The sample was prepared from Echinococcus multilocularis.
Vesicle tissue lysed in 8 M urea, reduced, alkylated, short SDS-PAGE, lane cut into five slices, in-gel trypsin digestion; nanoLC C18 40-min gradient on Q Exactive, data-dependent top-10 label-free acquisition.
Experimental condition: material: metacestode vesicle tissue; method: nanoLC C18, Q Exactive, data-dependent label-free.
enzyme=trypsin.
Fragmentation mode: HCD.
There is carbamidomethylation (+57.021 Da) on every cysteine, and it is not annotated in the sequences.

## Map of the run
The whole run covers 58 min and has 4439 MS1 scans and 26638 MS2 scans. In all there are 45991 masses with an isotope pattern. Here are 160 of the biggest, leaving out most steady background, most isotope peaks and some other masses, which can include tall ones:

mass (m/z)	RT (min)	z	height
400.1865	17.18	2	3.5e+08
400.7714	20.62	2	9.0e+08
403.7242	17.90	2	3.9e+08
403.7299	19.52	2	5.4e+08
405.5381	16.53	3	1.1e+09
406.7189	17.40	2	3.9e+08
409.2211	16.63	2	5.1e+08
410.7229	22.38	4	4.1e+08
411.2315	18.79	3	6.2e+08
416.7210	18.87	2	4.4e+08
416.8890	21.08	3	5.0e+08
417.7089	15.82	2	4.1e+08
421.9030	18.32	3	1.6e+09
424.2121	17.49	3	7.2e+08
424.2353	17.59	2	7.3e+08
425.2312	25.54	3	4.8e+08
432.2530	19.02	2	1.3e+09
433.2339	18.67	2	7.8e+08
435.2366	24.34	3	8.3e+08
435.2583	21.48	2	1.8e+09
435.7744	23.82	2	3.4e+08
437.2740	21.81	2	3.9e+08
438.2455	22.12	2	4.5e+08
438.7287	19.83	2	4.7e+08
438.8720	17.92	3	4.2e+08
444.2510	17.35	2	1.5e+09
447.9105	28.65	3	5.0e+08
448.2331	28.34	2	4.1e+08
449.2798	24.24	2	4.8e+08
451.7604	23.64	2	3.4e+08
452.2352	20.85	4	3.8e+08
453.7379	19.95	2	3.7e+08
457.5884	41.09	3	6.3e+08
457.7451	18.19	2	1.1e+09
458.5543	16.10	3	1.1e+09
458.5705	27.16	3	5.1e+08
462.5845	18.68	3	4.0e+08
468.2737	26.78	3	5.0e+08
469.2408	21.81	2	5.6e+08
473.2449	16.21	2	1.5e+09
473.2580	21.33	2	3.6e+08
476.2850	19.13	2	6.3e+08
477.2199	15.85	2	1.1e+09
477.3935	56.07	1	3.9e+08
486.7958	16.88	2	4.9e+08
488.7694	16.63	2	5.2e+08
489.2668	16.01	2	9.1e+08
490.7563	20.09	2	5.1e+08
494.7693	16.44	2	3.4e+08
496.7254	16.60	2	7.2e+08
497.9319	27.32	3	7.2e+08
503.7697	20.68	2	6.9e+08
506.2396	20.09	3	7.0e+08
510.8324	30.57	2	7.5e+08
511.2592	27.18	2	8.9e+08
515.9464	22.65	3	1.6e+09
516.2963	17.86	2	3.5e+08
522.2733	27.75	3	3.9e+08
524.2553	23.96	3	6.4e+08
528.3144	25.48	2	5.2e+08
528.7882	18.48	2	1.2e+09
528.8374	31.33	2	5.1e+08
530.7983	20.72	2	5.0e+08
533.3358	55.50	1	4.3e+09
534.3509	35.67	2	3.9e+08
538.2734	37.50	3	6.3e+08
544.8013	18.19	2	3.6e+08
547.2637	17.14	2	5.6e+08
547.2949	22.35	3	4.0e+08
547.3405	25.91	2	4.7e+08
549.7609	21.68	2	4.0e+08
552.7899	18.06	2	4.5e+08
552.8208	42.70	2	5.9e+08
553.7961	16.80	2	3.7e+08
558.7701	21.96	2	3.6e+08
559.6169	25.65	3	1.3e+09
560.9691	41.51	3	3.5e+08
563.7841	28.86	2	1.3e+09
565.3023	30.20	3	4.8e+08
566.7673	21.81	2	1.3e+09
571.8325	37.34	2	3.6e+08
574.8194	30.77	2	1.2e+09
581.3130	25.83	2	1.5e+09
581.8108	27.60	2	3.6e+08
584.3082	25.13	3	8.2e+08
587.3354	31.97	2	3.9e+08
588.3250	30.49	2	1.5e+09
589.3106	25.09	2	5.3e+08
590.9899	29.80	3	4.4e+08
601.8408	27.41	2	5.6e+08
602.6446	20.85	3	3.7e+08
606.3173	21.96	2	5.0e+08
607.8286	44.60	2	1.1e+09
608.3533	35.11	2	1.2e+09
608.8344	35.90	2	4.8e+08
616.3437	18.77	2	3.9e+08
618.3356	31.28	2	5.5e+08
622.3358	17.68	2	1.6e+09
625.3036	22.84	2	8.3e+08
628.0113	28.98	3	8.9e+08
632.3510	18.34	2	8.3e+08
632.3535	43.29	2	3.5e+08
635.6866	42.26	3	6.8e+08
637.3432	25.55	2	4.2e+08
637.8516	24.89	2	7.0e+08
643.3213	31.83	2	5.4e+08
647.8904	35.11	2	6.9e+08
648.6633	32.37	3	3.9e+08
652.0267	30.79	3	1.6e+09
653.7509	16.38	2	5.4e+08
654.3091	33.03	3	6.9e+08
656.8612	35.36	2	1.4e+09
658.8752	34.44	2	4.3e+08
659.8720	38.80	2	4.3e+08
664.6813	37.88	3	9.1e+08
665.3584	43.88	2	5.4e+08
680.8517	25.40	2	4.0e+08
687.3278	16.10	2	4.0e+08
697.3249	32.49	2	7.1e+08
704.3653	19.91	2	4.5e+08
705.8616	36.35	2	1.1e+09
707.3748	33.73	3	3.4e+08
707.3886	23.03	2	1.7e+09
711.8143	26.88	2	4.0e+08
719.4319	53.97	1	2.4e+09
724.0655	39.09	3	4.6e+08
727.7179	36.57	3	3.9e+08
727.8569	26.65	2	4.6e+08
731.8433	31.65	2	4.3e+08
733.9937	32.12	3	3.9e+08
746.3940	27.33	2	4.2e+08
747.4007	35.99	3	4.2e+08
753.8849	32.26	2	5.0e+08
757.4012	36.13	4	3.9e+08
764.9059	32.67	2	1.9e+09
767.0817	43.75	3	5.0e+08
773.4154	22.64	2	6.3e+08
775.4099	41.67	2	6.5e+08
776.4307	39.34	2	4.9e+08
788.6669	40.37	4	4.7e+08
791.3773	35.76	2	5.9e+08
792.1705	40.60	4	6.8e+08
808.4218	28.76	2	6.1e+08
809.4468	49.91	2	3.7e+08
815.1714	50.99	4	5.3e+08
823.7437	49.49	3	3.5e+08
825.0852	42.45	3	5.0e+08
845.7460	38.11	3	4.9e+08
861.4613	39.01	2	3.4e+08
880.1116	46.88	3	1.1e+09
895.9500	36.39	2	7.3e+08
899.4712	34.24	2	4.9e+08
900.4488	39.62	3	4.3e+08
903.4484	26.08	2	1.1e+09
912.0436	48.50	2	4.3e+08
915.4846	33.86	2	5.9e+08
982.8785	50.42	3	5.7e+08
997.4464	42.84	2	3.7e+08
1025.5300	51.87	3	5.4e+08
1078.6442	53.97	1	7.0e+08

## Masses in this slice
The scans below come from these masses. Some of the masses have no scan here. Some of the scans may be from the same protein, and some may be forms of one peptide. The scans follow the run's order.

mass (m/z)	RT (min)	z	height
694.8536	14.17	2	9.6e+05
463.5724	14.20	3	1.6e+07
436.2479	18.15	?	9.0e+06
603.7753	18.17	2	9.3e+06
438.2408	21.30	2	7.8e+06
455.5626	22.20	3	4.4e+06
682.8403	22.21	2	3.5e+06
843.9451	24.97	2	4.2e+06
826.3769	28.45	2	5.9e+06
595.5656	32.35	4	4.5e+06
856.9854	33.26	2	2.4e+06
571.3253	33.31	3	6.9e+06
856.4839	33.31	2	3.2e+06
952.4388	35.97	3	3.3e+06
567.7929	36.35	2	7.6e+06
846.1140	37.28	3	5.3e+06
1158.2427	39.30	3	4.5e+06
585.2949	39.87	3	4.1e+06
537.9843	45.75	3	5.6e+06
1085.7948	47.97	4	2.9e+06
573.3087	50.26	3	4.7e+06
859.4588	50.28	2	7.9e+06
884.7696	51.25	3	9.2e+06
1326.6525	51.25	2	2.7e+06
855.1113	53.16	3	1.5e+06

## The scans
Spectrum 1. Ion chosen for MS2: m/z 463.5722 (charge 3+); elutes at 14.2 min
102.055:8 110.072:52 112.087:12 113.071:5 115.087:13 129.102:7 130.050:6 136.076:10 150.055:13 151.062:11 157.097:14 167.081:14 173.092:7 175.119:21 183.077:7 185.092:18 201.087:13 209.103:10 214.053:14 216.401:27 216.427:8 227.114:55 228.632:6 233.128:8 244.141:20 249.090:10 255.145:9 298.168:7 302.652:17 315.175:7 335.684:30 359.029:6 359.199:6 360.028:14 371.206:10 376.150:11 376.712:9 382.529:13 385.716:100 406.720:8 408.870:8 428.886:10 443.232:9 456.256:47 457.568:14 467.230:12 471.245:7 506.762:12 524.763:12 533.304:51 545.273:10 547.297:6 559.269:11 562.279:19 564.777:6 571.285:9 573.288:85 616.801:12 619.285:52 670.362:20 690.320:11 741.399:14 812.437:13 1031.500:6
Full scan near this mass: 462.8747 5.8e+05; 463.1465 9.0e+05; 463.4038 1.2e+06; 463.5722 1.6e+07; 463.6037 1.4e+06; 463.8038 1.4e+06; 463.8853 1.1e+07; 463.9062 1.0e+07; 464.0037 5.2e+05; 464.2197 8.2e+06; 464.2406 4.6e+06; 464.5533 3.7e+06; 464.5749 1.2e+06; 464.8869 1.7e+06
Proposed peptides: {"SRPYDASRPSPR": "near certain"}
Protein: Dystrophins A:C:F:G:H (EmuJ_000067800, A0A087VXD5)
Marked peaks:
y_1	175.119
y_3	359.199
y_4	456.256
y_4++	228.632
y_7++	385.716
y_8++	443.232
y_9++	524.763
y_10++	573.288
y_10+++	382.529
b_2	244.141
b_5	619.285
b_6	690.320
b_8++	467.230
b_10++	559.269
y_2-NH3	255.145
y_5-NH3++	298.168
y_7-H2O++	376.712
y_9-NH3	1031.500
y_10-NH3++	564.777
b_2-NH3	227.114
prec-H2O+++	457.568
internal PS-CO	157.097
internal PS-H2O	167.081
internal PS	185.092
internal ASR	315.175
internal PYD	376.150
imm R-NH3	112.087
imm Y	136.076
Likely interfering peptide: TM[Oxidation]EAEAAHGTVTR (3+), giving b_2 249.090, y_5 533.304, y_6 670.362, y_7 741.399, y_8 812.437

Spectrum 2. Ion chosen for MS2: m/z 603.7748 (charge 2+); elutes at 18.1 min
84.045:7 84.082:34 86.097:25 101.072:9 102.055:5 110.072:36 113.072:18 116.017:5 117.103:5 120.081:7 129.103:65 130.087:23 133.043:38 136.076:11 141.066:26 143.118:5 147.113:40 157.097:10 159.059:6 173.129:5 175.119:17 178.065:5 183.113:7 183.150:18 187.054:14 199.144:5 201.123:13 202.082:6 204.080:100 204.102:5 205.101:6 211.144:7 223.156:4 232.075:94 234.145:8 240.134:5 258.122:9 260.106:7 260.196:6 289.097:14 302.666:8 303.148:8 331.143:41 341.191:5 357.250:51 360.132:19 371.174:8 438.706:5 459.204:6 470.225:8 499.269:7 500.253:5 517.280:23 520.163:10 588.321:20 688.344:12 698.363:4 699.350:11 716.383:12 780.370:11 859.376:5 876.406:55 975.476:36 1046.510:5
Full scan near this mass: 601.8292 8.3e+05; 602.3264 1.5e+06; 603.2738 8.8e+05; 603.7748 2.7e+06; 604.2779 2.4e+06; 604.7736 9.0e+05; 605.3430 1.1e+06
Proposed peptides: {"CAVCQACPIK": "near certain"}
Protein: Dystrophins A:C:F:G:H (EmuJ_000067800, A0A087VXD5)
Marked peaks:
y_1	147.113
y_2	260.196
y_3	357.250
y_4	517.280
y_5	588.321
y_6	716.383
y_7	876.406
y_7++	438.706
y_8	975.476
y_9	1046.510
b_2	232.075
b_3	331.143
y_1-H2O	129.103
y_1-NH3	130.087
y_4-H2O	499.269
y_4-NH3	500.253
y_6-NH3	699.350
y_7-NH3	859.376
a_1	133.043
a_2	204.080
a_3	303.148
internal PI-CO	183.150
internal PI	211.144
internal VC	260.106
internal CQ	289.097
internal CQA	360.132
internal CPI	371.174
internal AVCQ	459.204
internal CQAC	520.163
imm Q-NH3	84.045
imm K-NH3	84.082
imm L/I	86.097
imm Q	101.072

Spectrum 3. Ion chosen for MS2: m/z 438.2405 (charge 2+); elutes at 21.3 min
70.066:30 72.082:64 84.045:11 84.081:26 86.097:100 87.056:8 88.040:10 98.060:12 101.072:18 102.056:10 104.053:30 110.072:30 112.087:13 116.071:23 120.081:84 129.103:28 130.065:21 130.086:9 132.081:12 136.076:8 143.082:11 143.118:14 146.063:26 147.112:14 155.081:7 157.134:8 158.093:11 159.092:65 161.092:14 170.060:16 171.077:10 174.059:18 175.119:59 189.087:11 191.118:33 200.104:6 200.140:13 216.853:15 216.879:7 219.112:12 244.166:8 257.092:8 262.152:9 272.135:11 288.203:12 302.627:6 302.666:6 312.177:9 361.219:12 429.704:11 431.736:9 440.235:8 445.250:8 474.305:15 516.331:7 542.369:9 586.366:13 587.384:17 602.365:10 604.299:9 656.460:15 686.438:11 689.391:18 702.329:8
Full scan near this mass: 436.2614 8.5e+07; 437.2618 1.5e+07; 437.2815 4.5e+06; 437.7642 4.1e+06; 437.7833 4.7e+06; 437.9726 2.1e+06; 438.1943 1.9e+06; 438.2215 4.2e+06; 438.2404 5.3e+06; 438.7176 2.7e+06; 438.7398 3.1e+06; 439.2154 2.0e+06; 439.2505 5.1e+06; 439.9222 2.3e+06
Proposed peptides: {"WSQLVSR": "near certain"}
Protein: Dystrophins A:C:F:G:H (EmuJ_000067800, A0A087VXD5)
Marked peaks:
y_1	175.119
y_2	262.152
y_3	361.219
y_4	474.305
y_5	602.365
y_6	689.391
y_1-NH3	158.093
imm V	72.082
imm Q-NH3	84.045
imm L/I	86.097
imm Q	101.072
imm R-NH3	112.087
imm W	159.092

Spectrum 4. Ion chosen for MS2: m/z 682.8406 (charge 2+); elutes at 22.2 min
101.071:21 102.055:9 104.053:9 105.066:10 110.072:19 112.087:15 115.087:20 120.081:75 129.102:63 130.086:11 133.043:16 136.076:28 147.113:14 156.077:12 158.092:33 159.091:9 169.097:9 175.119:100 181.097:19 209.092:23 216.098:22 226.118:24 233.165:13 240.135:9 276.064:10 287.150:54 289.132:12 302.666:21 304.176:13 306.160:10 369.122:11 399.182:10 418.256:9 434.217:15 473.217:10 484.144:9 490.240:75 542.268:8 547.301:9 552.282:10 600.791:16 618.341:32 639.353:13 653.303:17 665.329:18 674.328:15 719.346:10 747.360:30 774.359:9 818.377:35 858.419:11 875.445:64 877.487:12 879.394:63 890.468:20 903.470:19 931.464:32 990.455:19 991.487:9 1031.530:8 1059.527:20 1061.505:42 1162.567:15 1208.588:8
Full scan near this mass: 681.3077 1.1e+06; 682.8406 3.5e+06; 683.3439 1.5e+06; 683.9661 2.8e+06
Proposed peptides: {"FRADQEAIQMR": "near certain"}
Protein: Dystrophins A:C:F:G:H (EmuJ_000067800, A0A087VXD5)
Marked peaks:
y_1	175.119
y_2	306.160
y_3	434.217
y_4	547.301
y_5	618.341
y_7	875.445
y_8	990.455
y_9	1061.505
b_2	304.176
b_4	490.240
b_7	818.377
b_8	931.464
b_9	1059.527
y_1-NH3	158.092
y_2-NH3	289.132
y_7-NH3	858.419
y_10-NH3++	600.791
b_2-NH3	287.150
b_4-NH3	473.217
a_8	903.470
a_9	1031.530
prec-NH3++	674.328
imm Q	101.071
imm E	102.055
imm M	104.053
imm R-NH3	112.087
imm F	120.081

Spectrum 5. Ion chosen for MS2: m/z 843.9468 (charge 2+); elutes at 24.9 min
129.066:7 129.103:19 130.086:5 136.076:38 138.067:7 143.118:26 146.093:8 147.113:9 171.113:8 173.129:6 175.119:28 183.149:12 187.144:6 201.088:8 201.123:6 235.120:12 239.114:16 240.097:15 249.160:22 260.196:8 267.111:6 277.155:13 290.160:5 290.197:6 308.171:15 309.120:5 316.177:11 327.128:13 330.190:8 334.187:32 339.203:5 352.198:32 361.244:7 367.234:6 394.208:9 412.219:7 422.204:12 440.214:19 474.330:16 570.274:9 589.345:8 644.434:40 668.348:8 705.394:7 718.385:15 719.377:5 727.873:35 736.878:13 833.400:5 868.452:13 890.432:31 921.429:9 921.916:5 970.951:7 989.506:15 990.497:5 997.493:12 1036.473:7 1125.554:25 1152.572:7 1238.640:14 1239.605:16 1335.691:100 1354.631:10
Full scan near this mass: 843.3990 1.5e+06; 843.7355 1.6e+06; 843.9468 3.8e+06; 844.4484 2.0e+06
Proposed peptides: {"ITHPIQEYTSTLQR": "near certain"}
Protein: Dystrophins A:C:F:G:H (EmuJ_000067800, A0A087VXD5)
Marked peaks:
y_1	175.119
y_6	705.394
y_7	868.452
y_8	997.493
y_9	1125.554
y_10	1238.640
y_11	1335.691
y_11++	668.348
y_12++	736.878
b_3	352.198
y_12-H2O++	727.873
b_3-H2O	334.187
b_10-H2O	1152.572
a_2	187.144
internal HP	235.120
internal TH	239.114
internal PIQ	339.203
imm Y	136.076
Likely interfering peptide: QQSIMVGMGNKDSYVGDEAQSKR (3+), giving y_5 589.345, y_6 718.385, y_8 890.432, y_9 989.506, y_11 1239.605, y_12 1354.631

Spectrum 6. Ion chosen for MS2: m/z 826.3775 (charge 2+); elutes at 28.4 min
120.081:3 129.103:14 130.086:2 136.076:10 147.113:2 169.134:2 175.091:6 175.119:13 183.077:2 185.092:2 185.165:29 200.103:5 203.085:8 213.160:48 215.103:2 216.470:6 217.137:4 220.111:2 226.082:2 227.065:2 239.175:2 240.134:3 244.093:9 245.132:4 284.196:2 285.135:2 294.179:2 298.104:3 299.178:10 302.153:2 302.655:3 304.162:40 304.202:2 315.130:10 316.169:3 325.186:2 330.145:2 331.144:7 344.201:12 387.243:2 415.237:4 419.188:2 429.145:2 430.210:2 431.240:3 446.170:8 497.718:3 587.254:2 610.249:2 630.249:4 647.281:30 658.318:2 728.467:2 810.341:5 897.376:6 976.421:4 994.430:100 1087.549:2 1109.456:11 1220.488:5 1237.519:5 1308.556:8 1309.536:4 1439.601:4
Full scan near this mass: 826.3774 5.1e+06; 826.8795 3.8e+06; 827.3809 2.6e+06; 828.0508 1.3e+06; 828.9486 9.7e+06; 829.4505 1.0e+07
Proposed peptides: {"VLMAQDPSYPMDER": "near certain"}
Protein: Dystrophins A:C:F:G:H (EmuJ_000067800, A0A087VXD5)
Marked peaks:
y_1	175.119
y_2	304.162
y_3	419.188
y_5	647.281
y_6	810.341
y_7	897.376
y_8	994.430
y_8++	497.718
y_9	1109.456
y_10	1237.519
y_11	1308.556
y_12	1439.601
b_2	213.160
b_3	344.201
b_4	415.237
b_6	658.318
y_5-NH3	630.249
y_8-H2O	976.421
y_10-NH3	1220.488
a_2	185.165
a_4	387.243
internal MA-CO	175.091
internal PS	185.092
internal AQ	200.103
internal MA	203.085
internal LM-CO	217.137
internal QD	244.093
internal LM	245.132
internal AQD	315.130
internal LMA	316.169
internal MAQ	331.144
internal MAQD	446.170
imm Y	136.076

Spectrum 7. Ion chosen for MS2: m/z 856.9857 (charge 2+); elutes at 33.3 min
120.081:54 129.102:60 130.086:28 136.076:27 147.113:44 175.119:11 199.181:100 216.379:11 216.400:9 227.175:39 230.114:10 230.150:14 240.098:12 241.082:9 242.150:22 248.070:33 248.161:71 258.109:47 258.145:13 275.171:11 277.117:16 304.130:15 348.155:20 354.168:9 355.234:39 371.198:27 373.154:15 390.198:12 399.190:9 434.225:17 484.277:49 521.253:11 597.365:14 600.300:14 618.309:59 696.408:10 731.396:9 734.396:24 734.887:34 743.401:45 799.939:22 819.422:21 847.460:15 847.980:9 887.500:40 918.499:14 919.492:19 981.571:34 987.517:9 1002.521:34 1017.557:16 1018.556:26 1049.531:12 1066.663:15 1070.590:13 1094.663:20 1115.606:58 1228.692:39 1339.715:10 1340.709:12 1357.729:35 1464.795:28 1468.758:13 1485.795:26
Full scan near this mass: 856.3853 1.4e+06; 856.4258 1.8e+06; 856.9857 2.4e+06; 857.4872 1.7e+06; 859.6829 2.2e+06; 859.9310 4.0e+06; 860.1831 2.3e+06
Proposed peptides: {"IIQEIIDRLPSGETK as its M+1 isotope": "near certain"}
Protein: Dystrophins A:C:F:G:H (EmuJ_000067800, A0A087VXD5)
Marked peaks:
y_1	147.113
y_2	248.161
y_4	434.225
y_5	521.253
y_6	618.309
y_7	731.396
y_8	887.500
y_9	1002.521
y_10	1115.606
y_11	1228.692
y_12	1357.729
y_13	1485.795
y_13++	743.401
y_14++	799.939
b_2	227.175
b_3	355.234
b_4	484.277
b_5	597.365
b_8	981.571
b_9	1094.663
b_13	1464.795
y_1-H2O	129.102
y_1-NH3	130.086
y_2-H2O	230.150
y_6-H2O	600.300
y_12-H2O	1339.715
y_12-NH3	1340.709
y_13-NH3	1468.758
y_13-H2O++	734.396
y_13-NH3++	734.887
a_2	199.181
a_9	1066.663
prec-NH3++	847.980
internal QE-CO	230.114
internal QE-H2O	240.098
internal IQ	242.150
internal QE	258.109

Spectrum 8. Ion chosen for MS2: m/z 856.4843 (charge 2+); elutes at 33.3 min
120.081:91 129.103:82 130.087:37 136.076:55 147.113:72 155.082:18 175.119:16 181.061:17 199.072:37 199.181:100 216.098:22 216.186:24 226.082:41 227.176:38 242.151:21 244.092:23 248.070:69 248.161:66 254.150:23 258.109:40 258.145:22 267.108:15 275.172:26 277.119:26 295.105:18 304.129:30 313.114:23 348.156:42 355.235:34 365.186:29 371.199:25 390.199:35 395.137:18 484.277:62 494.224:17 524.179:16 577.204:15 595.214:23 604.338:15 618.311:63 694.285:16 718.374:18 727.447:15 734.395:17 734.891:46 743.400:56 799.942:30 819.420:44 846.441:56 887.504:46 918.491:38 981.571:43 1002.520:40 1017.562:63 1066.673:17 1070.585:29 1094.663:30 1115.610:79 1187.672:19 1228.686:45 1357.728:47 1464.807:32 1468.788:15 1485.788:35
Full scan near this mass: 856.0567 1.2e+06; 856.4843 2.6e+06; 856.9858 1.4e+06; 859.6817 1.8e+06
Proposed peptides: {"IIQEIIDRLPSGETK": "near certain"}
Protein: Dystrophins A:C:F:G:H (EmuJ_000067800, A0A087VXD5)
Marked peaks:
y_1	147.113
y_2	248.161
y_6	618.311
y_8	887.504
y_9	1002.520
y_10	1115.610
y_11	1228.686
y_12	1357.728
y_13	1485.788
y_13++	743.400
y_14++	799.942
b_2	227.176
b_3	355.235
b_4	484.277
b_8	981.571
b_9	1094.663
b_13	1464.807
y_1-H2O	129.103
y_1-NH3	130.087
y_13-H2O++	734.395
y_13-NH3++	734.891
a_2	199.181
internal IQ	242.151
internal QE	258.109

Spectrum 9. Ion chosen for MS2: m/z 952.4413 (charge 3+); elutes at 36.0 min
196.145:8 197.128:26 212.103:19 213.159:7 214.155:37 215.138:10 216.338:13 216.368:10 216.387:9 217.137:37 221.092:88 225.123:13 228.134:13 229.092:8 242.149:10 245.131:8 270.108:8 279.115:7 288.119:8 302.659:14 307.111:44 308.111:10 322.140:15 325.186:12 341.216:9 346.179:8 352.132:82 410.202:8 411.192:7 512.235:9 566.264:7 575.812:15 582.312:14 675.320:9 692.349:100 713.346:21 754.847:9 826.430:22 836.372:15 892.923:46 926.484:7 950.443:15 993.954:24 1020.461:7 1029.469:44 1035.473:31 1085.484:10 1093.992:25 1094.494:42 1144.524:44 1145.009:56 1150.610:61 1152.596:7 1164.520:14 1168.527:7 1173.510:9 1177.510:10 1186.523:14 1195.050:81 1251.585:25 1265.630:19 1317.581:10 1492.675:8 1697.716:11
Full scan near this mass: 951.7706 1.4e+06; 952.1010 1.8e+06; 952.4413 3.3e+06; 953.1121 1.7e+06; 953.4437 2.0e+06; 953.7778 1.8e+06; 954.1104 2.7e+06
Proposed peptides: {"QLGETSSSNCANNNLDPNILMCFKK": "very likely"}
Protein: Dystrophins A:C:F:G:H (EmuJ_000067800, A0A087VXD5)
Marked peaks:
y_5	713.346
y_6	826.430
y_9	1150.610
y_9++	575.812
y_10	1265.630
b_2	242.149
b_2-NH3	225.123
b_4-H2O	410.202
b_5-NH3	512.235
a_2	214.155

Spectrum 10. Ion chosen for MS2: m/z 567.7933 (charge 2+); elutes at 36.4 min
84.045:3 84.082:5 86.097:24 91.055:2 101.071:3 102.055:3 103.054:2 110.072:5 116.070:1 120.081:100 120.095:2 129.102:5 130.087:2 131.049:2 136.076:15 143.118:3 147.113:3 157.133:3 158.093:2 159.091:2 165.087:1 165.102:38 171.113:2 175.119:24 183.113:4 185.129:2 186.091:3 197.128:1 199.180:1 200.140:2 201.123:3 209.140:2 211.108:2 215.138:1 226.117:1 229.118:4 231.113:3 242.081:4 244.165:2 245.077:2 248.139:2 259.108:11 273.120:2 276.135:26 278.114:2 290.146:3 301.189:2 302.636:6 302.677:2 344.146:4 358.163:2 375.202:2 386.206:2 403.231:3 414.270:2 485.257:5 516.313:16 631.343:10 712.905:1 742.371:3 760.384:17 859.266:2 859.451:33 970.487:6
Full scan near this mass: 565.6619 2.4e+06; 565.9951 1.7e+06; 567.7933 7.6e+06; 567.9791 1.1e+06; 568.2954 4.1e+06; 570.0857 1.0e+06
Proposed peptides: {"FQVEDLLDR": "near certain"}
Protein: Dystrophins A:C:F:G:H (EmuJ_000067800, A0A087VXD5)
Marked peaks:
y_1	175.119
y_2	290.146
y_3	403.231
y_4	516.313
y_5	631.343
y_6	760.384
y_7	859.451
b_2	276.135
b_3	375.202
y_1-NH3	158.093
y_2-NH3	273.120
y_3-NH3	386.206
y_6-H2O	742.371
y_8-NH3	970.487
y_8-H2O++	485.257
b_2-NH3	259.108
a_2	248.139
internal VE-CO	201.123
internal VE-H2O	211.108
internal VE	229.118
internal ED	245.077
internal VED	344.146
internal EDL	358.163
imm E-H2O	84.045
imm L/I	86.097
imm Q	101.071
imm E	102.055
imm F	120.081

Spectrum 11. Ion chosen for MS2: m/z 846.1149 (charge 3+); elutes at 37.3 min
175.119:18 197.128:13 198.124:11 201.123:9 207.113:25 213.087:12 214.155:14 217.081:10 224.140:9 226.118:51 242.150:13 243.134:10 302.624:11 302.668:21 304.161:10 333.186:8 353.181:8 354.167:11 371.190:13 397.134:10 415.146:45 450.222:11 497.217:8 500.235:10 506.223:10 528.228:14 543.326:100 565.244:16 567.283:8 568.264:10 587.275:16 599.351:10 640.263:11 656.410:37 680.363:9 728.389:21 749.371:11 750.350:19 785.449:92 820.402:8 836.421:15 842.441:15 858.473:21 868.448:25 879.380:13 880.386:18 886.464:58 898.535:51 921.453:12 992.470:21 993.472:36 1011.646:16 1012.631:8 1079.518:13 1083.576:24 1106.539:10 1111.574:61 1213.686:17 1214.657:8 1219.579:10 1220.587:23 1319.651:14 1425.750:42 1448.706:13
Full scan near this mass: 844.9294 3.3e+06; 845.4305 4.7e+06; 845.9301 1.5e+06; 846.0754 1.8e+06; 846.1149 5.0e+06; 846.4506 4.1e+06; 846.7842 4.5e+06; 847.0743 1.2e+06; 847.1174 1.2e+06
Proposed peptides: {"LRESLEGTPQPDSDLIEIPIASR": "near certain"}
Protein: Dystrophins A:C:F:G:H (EmuJ_000067800, A0A087VXD5)
Marked peaks:
y_1	175.119
y_3	333.186
y_5	543.326
y_6	656.410
y_7	785.449
y_8	898.535
y_11	1213.686
y_13	1425.750
b_5	599.351
b_6	728.389
b_8	886.464
b_10	1111.574
b_8-H2O	868.448
a_8	858.473
a_10	1083.576
internal PQ-CO	198.124
internal SL	201.123
internal PD	213.087
internal ES	217.081
internal PQ	226.118
internal LE	243.134
internal PDSD	415.146
internal PDSDL	528.228
Likely interfering peptide: QLEVNILEYGPEER (2+), giving b_2 242.150, y_2 304.161, b_3 371.190, y_5 587.275, y_7 879.380, y_8 992.470

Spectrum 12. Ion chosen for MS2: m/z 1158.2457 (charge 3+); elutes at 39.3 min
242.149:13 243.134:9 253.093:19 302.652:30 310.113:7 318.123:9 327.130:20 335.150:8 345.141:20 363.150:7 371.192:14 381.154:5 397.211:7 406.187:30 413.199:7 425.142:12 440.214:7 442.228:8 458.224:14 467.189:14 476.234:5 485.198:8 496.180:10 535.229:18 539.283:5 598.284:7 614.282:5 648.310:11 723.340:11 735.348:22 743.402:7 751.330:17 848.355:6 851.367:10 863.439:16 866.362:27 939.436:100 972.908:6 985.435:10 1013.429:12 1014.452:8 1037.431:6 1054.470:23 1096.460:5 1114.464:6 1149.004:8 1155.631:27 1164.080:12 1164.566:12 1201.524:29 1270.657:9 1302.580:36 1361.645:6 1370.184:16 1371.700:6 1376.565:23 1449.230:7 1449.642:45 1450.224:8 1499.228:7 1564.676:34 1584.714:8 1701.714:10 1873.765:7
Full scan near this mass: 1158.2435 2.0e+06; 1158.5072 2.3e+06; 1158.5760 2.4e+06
Proposed peptides: {"SSSTIVSAPSLDSQISADSRPDDGELLPSVGLDR as its M+1 isotope": "very likely"}
Protein: Dystrophins A:C:F:G:H (EmuJ_000067800, A0A087VXD5)
Marked peaks:
y_7	743.402
y_11	1155.631
y_12	1270.657
y_16++	863.439
y_22++	1164.080
y_26++	1370.184
b_4	363.150
b_5	476.234
y_26-NH3++	1361.645
b_4-H2O	345.141
b_5-H2O	458.224

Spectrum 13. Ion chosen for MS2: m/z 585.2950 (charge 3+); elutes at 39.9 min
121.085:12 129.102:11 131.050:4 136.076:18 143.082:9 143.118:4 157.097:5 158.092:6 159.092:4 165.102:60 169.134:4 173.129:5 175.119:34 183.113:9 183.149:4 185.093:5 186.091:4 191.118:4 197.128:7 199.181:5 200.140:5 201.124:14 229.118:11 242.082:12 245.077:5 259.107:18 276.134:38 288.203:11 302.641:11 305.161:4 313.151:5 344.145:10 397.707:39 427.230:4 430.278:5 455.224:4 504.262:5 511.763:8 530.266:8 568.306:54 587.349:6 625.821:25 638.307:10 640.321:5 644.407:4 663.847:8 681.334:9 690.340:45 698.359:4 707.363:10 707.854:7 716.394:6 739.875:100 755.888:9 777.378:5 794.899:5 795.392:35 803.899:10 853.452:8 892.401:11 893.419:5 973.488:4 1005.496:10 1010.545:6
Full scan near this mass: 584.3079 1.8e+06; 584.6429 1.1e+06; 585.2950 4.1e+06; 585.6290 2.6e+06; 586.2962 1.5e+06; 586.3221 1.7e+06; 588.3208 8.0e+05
Proposed peptides: {"FQVEDLLDRGQMFR": "near certain"}
Protein: Dystrophins A:C:F:G:H (EmuJ_000067800, A0A087VXD5)
Marked peaks:
y_1	175.119
y_5	638.307
y_6++	397.707
y_7++	455.224
y_8++	511.763
y_9++	568.306
y_10++	625.821
y_11++	690.340
y_12++	739.875
y_13++	803.899
b_2	276.134
y_1-NH3	158.092
y_2-NH3	305.161
y_6-NH3	777.378
y_7-NH3	892.401
y_8-NH3	1005.496
y_11-H2O++	681.334
y_13-H2O++	794.899
y_13-NH3++	795.392
b_2-NH3	259.107
internal VE-CO	201.124
internal VE	229.118
internal ED	245.077
internal VED	344.145

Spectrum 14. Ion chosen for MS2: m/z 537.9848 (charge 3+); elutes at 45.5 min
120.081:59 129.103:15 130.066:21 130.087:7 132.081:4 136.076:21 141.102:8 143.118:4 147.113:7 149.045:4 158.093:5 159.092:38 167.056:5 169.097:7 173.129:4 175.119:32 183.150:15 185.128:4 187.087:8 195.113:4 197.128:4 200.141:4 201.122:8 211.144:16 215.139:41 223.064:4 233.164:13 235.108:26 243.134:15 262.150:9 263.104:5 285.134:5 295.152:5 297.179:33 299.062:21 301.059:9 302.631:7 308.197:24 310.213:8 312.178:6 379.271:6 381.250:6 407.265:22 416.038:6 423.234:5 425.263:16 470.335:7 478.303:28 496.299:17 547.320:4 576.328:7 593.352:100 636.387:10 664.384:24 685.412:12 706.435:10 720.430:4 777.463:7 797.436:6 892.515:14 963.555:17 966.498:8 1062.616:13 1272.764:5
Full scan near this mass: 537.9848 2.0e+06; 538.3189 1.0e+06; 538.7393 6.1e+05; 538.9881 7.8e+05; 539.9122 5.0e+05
Proposed peptides: {"LEPPIVAWLPALHR": "near certain"}
Protein: Dystrophins A:C:F:G:H (EmuJ_000067800, A0A087VXD5)
Marked peaks:
y_1	175.119
y_2	312.178
y_3	425.263
y_4	496.299
y_5	593.352
y_5++	297.179
y_6	706.435
y_7	892.515
y_8	963.555
y_9	1062.616
y_11	1272.764
y_12++	685.412
b_2	243.134
b_7	720.430
y_1-NH3	158.093
y_2-NH3	295.152
y_5-NH3	576.328
a_2	215.139
internal PA-CO	141.102
internal PA	169.097
internal PI-CO	183.150
internal AL	185.128
internal PP	195.113
internal PI	211.144
internal PPI	308.197
internal PIV	310.213
internal PIVA	381.250
internal PPIV	407.265
internal PPIVA	478.303
internal PPIVAW	664.384
imm W	159.092

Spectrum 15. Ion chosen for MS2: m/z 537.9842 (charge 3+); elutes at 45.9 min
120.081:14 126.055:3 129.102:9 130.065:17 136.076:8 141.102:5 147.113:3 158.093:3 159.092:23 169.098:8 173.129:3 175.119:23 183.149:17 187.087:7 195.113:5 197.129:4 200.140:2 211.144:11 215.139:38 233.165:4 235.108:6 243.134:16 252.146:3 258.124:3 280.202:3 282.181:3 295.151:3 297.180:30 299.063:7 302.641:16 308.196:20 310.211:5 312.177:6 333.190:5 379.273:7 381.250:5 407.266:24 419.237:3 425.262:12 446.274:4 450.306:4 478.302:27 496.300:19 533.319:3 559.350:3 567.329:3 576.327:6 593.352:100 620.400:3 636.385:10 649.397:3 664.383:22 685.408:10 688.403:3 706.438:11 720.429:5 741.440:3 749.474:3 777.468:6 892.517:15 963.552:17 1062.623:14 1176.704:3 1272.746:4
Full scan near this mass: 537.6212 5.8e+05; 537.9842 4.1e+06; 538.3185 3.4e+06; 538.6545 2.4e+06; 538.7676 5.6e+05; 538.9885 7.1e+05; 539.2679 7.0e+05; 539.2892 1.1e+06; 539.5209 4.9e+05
The same precursor as scan 14 and at about the same time. Shared peaks include scan 14's y_5, y_5++, y_6, y_7, y_8, y_9, y_11 and y_12++.
Proposed peptides: {"LEPPIVAWLPALHR": "near certain"}
Protein: Dystrophins A:C:F:G:H (EmuJ_000067800, A0A087VXD5)
Marked peaks:
y_1	175.119
y_2	312.177
y_3	425.262
y_4	496.300
y_5	593.352
y_5++	297.180
y_6	706.438
y_7	892.517
y_8	963.552
y_9	1062.623
y_11	1272.746
y_12++	685.408
b_2	243.134
b_6	649.397
b_7	720.429
y_1-NH3	158.093
y_2-NH3	295.151
y_5-NH3	576.327
a_2	215.139
internal PA-CO	141.102
internal PA	169.098
internal PI-CO	183.149
internal PP	195.113
internal PI	211.144
internal AW	258.124
internal LPA	282.181
internal PPI	308.196
internal PIV	310.211
internal PIVA	381.250
internal PPIV	407.266
internal PALH	419.237
internal PPIVA	478.302
internal PIVAW	567.329
internal PPIVAW	664.383
imm W	159.092

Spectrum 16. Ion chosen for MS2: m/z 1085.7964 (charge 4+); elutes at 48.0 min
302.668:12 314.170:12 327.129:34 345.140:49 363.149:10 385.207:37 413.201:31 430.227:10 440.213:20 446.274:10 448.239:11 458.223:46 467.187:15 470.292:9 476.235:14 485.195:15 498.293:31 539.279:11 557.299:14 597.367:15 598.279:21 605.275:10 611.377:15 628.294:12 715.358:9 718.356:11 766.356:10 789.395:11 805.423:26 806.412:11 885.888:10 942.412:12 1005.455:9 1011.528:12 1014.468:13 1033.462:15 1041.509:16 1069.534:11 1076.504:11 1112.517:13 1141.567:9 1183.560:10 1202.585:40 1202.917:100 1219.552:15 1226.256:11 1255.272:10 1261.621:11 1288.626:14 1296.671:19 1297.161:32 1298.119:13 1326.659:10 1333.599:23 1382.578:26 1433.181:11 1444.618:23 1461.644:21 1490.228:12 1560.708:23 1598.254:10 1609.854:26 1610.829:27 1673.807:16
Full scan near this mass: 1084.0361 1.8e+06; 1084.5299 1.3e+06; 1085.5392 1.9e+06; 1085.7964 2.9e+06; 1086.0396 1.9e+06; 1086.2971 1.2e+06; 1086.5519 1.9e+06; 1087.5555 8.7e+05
Proposed peptides: {"SSSTIVSAPSLDSQISADSRPDDGELLPSVGLDRFYEWLK as its M+2 isotope": "very likely"}
Protein: Dystrophins A:C:F:G:H (EmuJ_000067800, A0A087VXD5)
Marked peaks:
y_3	446.274
y_10	1326.659
y_13	1609.854
y_13++	805.423
y_17++	1011.528
y_22++	1296.671
y_25++	1433.181
y_32+++	1202.585
y_33+++	1226.256
b_4	363.149
b_5	476.235
b_36+++	1255.272
b_4-H2O	345.140
b_5-H2O	458.223
b_6-H2O	557.299
b_8-H2O	715.358
a_5	448.239
internal VGLD	385.207
internal PSLD	413.201
internal PSLDSQ	628.294
y_32+++ M+1	1202.917

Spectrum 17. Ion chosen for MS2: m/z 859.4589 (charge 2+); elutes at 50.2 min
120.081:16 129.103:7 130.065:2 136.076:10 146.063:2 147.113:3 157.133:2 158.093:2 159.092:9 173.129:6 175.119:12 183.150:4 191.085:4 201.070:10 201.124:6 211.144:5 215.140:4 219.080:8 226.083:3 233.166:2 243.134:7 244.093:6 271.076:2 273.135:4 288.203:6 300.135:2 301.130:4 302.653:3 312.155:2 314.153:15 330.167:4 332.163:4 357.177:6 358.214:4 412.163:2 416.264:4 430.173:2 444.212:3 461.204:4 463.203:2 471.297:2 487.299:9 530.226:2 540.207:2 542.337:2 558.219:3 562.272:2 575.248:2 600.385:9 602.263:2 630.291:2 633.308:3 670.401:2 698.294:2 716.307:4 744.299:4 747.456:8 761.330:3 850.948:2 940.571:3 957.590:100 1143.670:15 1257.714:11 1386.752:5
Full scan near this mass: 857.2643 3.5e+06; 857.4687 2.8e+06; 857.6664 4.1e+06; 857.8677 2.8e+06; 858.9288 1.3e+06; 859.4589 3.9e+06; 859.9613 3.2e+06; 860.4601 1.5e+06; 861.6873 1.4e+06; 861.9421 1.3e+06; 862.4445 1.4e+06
Proposed peptides: {"MSLENWPLFLAQLR": "near certain"}
Protein: Dystrophins A:C:F:G:H (EmuJ_000067800, A0A087VXD5)
Marked peaks:
y_1	175.119
y_2	288.203
y_3	416.264
y_4	487.299
y_5	600.385
y_6	747.456
y_8	957.590
y_9	1143.670
y_10	1257.714
y_11	1386.752
b_2	219.080
b_3	332.163
b_4	461.204
b_5	575.248
b_6	761.330
y_1-NH3	158.093
y_8-NH3	940.571
b_2-H2O	201.070
b_3-H2O	314.153
b_5-NH3	558.219
b_6-NH3	744.299
a_2	191.085
prec-NH3++	850.948
internal SL-CO	173.129
internal PL-CO	183.150
internal SL	201.124
internal PL	211.144
internal LE-CO	215.140
internal EN-H2O	226.083
internal LE	243.134
internal EN	244.093
internal NW-CO	273.135
internal NW	301.130
internal SLE-H2O	312.155
internal SLE	330.167
internal LEN	357.177
internal PLF	358.214
internal ENW-H2O	412.163
internal ENW	430.173
internal SLEN	444.212
internal PLFL	471.297
internal PLFLA	542.337
imm F	120.081
imm W	159.092

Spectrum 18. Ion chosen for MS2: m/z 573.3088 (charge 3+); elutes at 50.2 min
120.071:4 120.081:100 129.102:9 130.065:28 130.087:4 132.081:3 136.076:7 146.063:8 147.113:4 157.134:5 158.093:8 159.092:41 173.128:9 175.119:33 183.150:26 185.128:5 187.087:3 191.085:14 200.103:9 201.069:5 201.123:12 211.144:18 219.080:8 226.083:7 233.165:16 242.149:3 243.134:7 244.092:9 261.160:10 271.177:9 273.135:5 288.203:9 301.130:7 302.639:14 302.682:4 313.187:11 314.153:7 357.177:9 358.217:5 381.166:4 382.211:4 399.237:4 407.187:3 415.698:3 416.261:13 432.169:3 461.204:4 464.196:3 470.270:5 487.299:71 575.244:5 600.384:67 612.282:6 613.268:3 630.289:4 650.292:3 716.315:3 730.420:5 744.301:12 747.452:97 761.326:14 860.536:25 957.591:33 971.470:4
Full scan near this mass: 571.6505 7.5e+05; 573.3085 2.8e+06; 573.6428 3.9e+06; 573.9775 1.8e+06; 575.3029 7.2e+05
Same neutral mass as scan 17, in a different charge state and at about the same time. Shared peaks include scan 17's b_6, y_1, y_2, y_3, y_4, y_5, y_6 and y_8.
Proposed peptides: {"MSLENWPLFLAQLR": "near certain"}
Protein: Dystrophins A:C:F:G:H (EmuJ_000067800, A0A087VXD5)
Marked peaks:
y_1	175.119
y_2	288.203
y_3	416.261
y_4	487.299
y_5	600.384
y_6	747.452
y_7	860.536
y_8	957.591
b_2	219.080
b_4	461.204
b_5	575.244
b_6	761.326
b_8	971.470
y_1-NH3	158.093
y_2-NH3	271.177
y_3-NH3	399.237
y_4-NH3	470.270
y_6-NH3	730.420
b_2-H2O	201.069
b_3-H2O	314.153
b_6-NH3	744.301
a_2	191.085
internal LA-CO	157.134
internal SL-CO	173.128
internal PL-CO	183.150
internal LA	185.128
internal AQ	200.103
internal SL	201.123
internal PL	211.144
internal EN-H2O	226.083
internal LF-CO	233.165
internal QL	242.149
internal LE	243.134
internal EN	244.092
internal LF	261.160
internal NW-CO	273.135
internal NW	301.130
internal LAQ	313.187
internal LEN	357.177
imm F	120.081
imm W	159.092

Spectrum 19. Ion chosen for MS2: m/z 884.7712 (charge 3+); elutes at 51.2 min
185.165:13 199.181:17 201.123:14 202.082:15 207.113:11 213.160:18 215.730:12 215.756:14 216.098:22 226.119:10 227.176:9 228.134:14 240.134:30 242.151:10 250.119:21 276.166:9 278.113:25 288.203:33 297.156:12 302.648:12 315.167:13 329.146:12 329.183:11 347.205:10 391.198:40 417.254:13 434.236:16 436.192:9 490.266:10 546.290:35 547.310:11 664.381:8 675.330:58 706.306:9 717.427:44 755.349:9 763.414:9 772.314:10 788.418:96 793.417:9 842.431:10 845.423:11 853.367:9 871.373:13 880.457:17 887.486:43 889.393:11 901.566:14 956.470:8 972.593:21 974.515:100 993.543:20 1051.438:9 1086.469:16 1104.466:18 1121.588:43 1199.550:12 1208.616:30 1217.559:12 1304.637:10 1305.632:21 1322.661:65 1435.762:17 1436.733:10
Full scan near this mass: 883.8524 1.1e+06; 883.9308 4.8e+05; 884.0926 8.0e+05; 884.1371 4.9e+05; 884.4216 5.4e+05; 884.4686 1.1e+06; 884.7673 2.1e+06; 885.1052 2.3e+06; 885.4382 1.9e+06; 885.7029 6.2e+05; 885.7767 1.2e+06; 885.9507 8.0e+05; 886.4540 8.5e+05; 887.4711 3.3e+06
Proposed peptides: {"GTVGGDSESVSQLINSFSVLEEELR": "near certain"}
Protein: Dystrophins A:C:F:G:H (EmuJ_000067800, A0A087VXD5)
Marked peaks:
y_2	288.203
y_3	417.254
y_4	546.290
y_5	675.330
y_6	788.418
y_7	887.486
y_8	974.515
y_9	1121.588
y_10	1208.616
y_11	1322.661
y_12	1435.762
b_4	315.167
b_10	889.393
b_12	1104.466
b_13	1217.559
y_11-H2O	1304.637
y_11-NH3	1305.632
b_3-H2O	240.134
b_4-H2O	297.156
b_9-H2O	772.314
b_10-H2O	871.373
b_12-H2O	1086.469
b_13-H2O	1199.550
internal VL-CO	185.165
internal LI-CO	199.181
internal TV	201.123
internal NS	202.082
internal VL	213.160
internal SQ	216.098
internal LI	227.176
internal IN	228.134
internal QL	242.151
internal VGGD	329.146
internal SQL	329.183

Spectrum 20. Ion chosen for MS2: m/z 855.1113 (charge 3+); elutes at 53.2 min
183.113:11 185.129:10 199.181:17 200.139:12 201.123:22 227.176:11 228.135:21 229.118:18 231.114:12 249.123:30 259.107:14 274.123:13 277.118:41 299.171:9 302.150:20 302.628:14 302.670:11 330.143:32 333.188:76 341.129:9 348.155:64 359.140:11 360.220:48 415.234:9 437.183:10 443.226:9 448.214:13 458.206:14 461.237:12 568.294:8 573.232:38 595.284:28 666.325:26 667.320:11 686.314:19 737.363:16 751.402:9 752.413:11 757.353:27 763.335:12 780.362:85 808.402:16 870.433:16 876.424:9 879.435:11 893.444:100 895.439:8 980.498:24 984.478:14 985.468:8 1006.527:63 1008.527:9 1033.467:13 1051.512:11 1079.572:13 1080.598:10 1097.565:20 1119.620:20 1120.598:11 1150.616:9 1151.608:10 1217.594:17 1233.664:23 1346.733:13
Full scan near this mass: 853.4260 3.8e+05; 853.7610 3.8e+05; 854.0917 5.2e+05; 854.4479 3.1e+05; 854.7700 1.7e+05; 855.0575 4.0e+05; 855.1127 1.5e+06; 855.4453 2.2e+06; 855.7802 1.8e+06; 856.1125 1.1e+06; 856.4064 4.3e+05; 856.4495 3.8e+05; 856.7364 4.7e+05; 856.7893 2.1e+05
Proposed peptides: {"EFALPTCVDLALNLLLNAFDGTR": "near certain"}
Protein: Dystrophins A:C:F:G:H (EmuJ_000067800, A0A087VXD5)
Marked peaks:
y_3	333.188
y_4	448.214
y_5	595.284
y_6	666.325
y_7	780.362
y_8	893.444
y_9	1006.527
y_10	1119.620
y_11	1233.664
y_12	1346.733
b_2	277.118
b_3	348.155
b_4	461.237
b_9	1033.467
b_11	1217.594
y_7-NH3	763.335
y_8-NH3	876.424
b_2-H2O	259.107
b_3-H2O	330.143
b_4-H2O	443.226
a_2	249.123
internal AL	185.129
internal LL-CO	199.181
internal LN-CO	200.139
internal DL-CO	201.123
internal LL	227.176
internal LN	228.135
internal DL	229.118
internal ALN	299.171
internal PTC-H2O	341.129
internal PTC	359.140
internal PTCV	458.206
internal PTCVD	573.232
internal PTCVDL	686.314

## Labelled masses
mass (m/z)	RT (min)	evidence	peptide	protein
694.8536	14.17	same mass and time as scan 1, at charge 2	SRPYDASRPSPR	Dystrophins A:C:F:G:H (A0A087VXD5)
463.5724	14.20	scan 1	SRPYDASRPSPR	Dystrophins A:C:F:G:H (A0A087VXD5)
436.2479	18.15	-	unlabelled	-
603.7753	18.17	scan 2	CAVCQACPIK	Dystrophins A:C:F:G:H (A0A087VXD5)
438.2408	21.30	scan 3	WSQLVSR	Dystrophins A:C:F:G:H (A0A087VXD5)
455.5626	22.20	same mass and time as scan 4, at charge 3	FRADQEAIQMR	Dystrophins A:C:F:G:H (A0A087VXD5)
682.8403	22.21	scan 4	FRADQEAIQMR	Dystrophins A:C:F:G:H (A0A087VXD5)
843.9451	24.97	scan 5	ITHPIQEYTSTLQR	Dystrophins A:C:F:G:H (A0A087VXD5)
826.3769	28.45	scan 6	VLMAQDPSYPMDER	Dystrophins A:C:F:G:H (A0A087VXD5)
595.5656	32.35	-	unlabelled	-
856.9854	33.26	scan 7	IIQEIIDRLPSGETK as its M+1 isotope	Dystrophins A:C:F:G:H (A0A087VXD5)
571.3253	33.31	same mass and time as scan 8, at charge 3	IIQEIIDRLPSGETK	Dystrophins A:C:F:G:H (A0A087VXD5)
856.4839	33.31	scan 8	IIQEIIDRLPSGETK	Dystrophins A:C:F:G:H (A0A087VXD5)
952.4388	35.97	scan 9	QLGETSSSNCANNNLDPNILMCFKK	Dystrophins A:C:F:G:H (A0A087VXD5)
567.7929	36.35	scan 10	FQVEDLLDR	Dystrophins A:C:F:G:H (A0A087VXD5)
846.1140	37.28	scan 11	LRESLEGTPQPDSDLIEIPIASR	Dystrophins A:C:F:G:H (A0A087VXD5)
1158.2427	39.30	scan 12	SSSTIVSAPSLDSQISADSRPDDGELLPSVGLDR as its M+1 isotope	Dystrophins A:C:F:G:H (A0A087VXD5)
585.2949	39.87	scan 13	FQVEDLLDRGQMFR	Dystrophins A:C:F:G:H (A0A087VXD5)
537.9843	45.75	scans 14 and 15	LEPPIVAWLPALHR	Dystrophins A:C:F:G:H (A0A087VXD5)
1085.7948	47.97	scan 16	SSSTIVSAPSLDSQISADSRPDDGELLPSVGLDRFYEWLK as its M+2 isotope	Dystrophins A:C:F:G:H (A0A087VXD5)
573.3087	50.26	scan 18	MSLENWPLFLAQLR	Dystrophins A:C:F:G:H (A0A087VXD5)
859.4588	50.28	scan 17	MSLENWPLFLAQLR	Dystrophins A:C:F:G:H (A0A087VXD5)
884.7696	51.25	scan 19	GTVGGDSESVSQLINSFSVLEEELR	Dystrophins A:C:F:G:H (A0A087VXD5)
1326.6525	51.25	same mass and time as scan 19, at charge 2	GTVGGDSESVSQLINSFSVLEEELR	Dystrophins A:C:F:G:H (A0A087VXD5)
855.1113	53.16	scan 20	EFALPTCVDLALNLLLNAFDGTR	Dystrophins A:C:F:G:H (A0A087VXD5)

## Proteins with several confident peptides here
- Scans 1, 2, 3, 4, 5, 6, 7, 8, 9, 10, 11, 12, 13, 14, 15, 16, 17, 18, 19 and 20: 17 peptides of Dystrophins A:C:F:G:H (EmuJ_000067800, A0A087VXD5). These scans cover residues 2794-2808, 2831-2871, 2961-2986, 3004-3028, 3032-3045, 3142-3155, 3551-3573, 3630-3654, 3666-3719, 3732-3741 and 3771-3784 of its 4300 residues.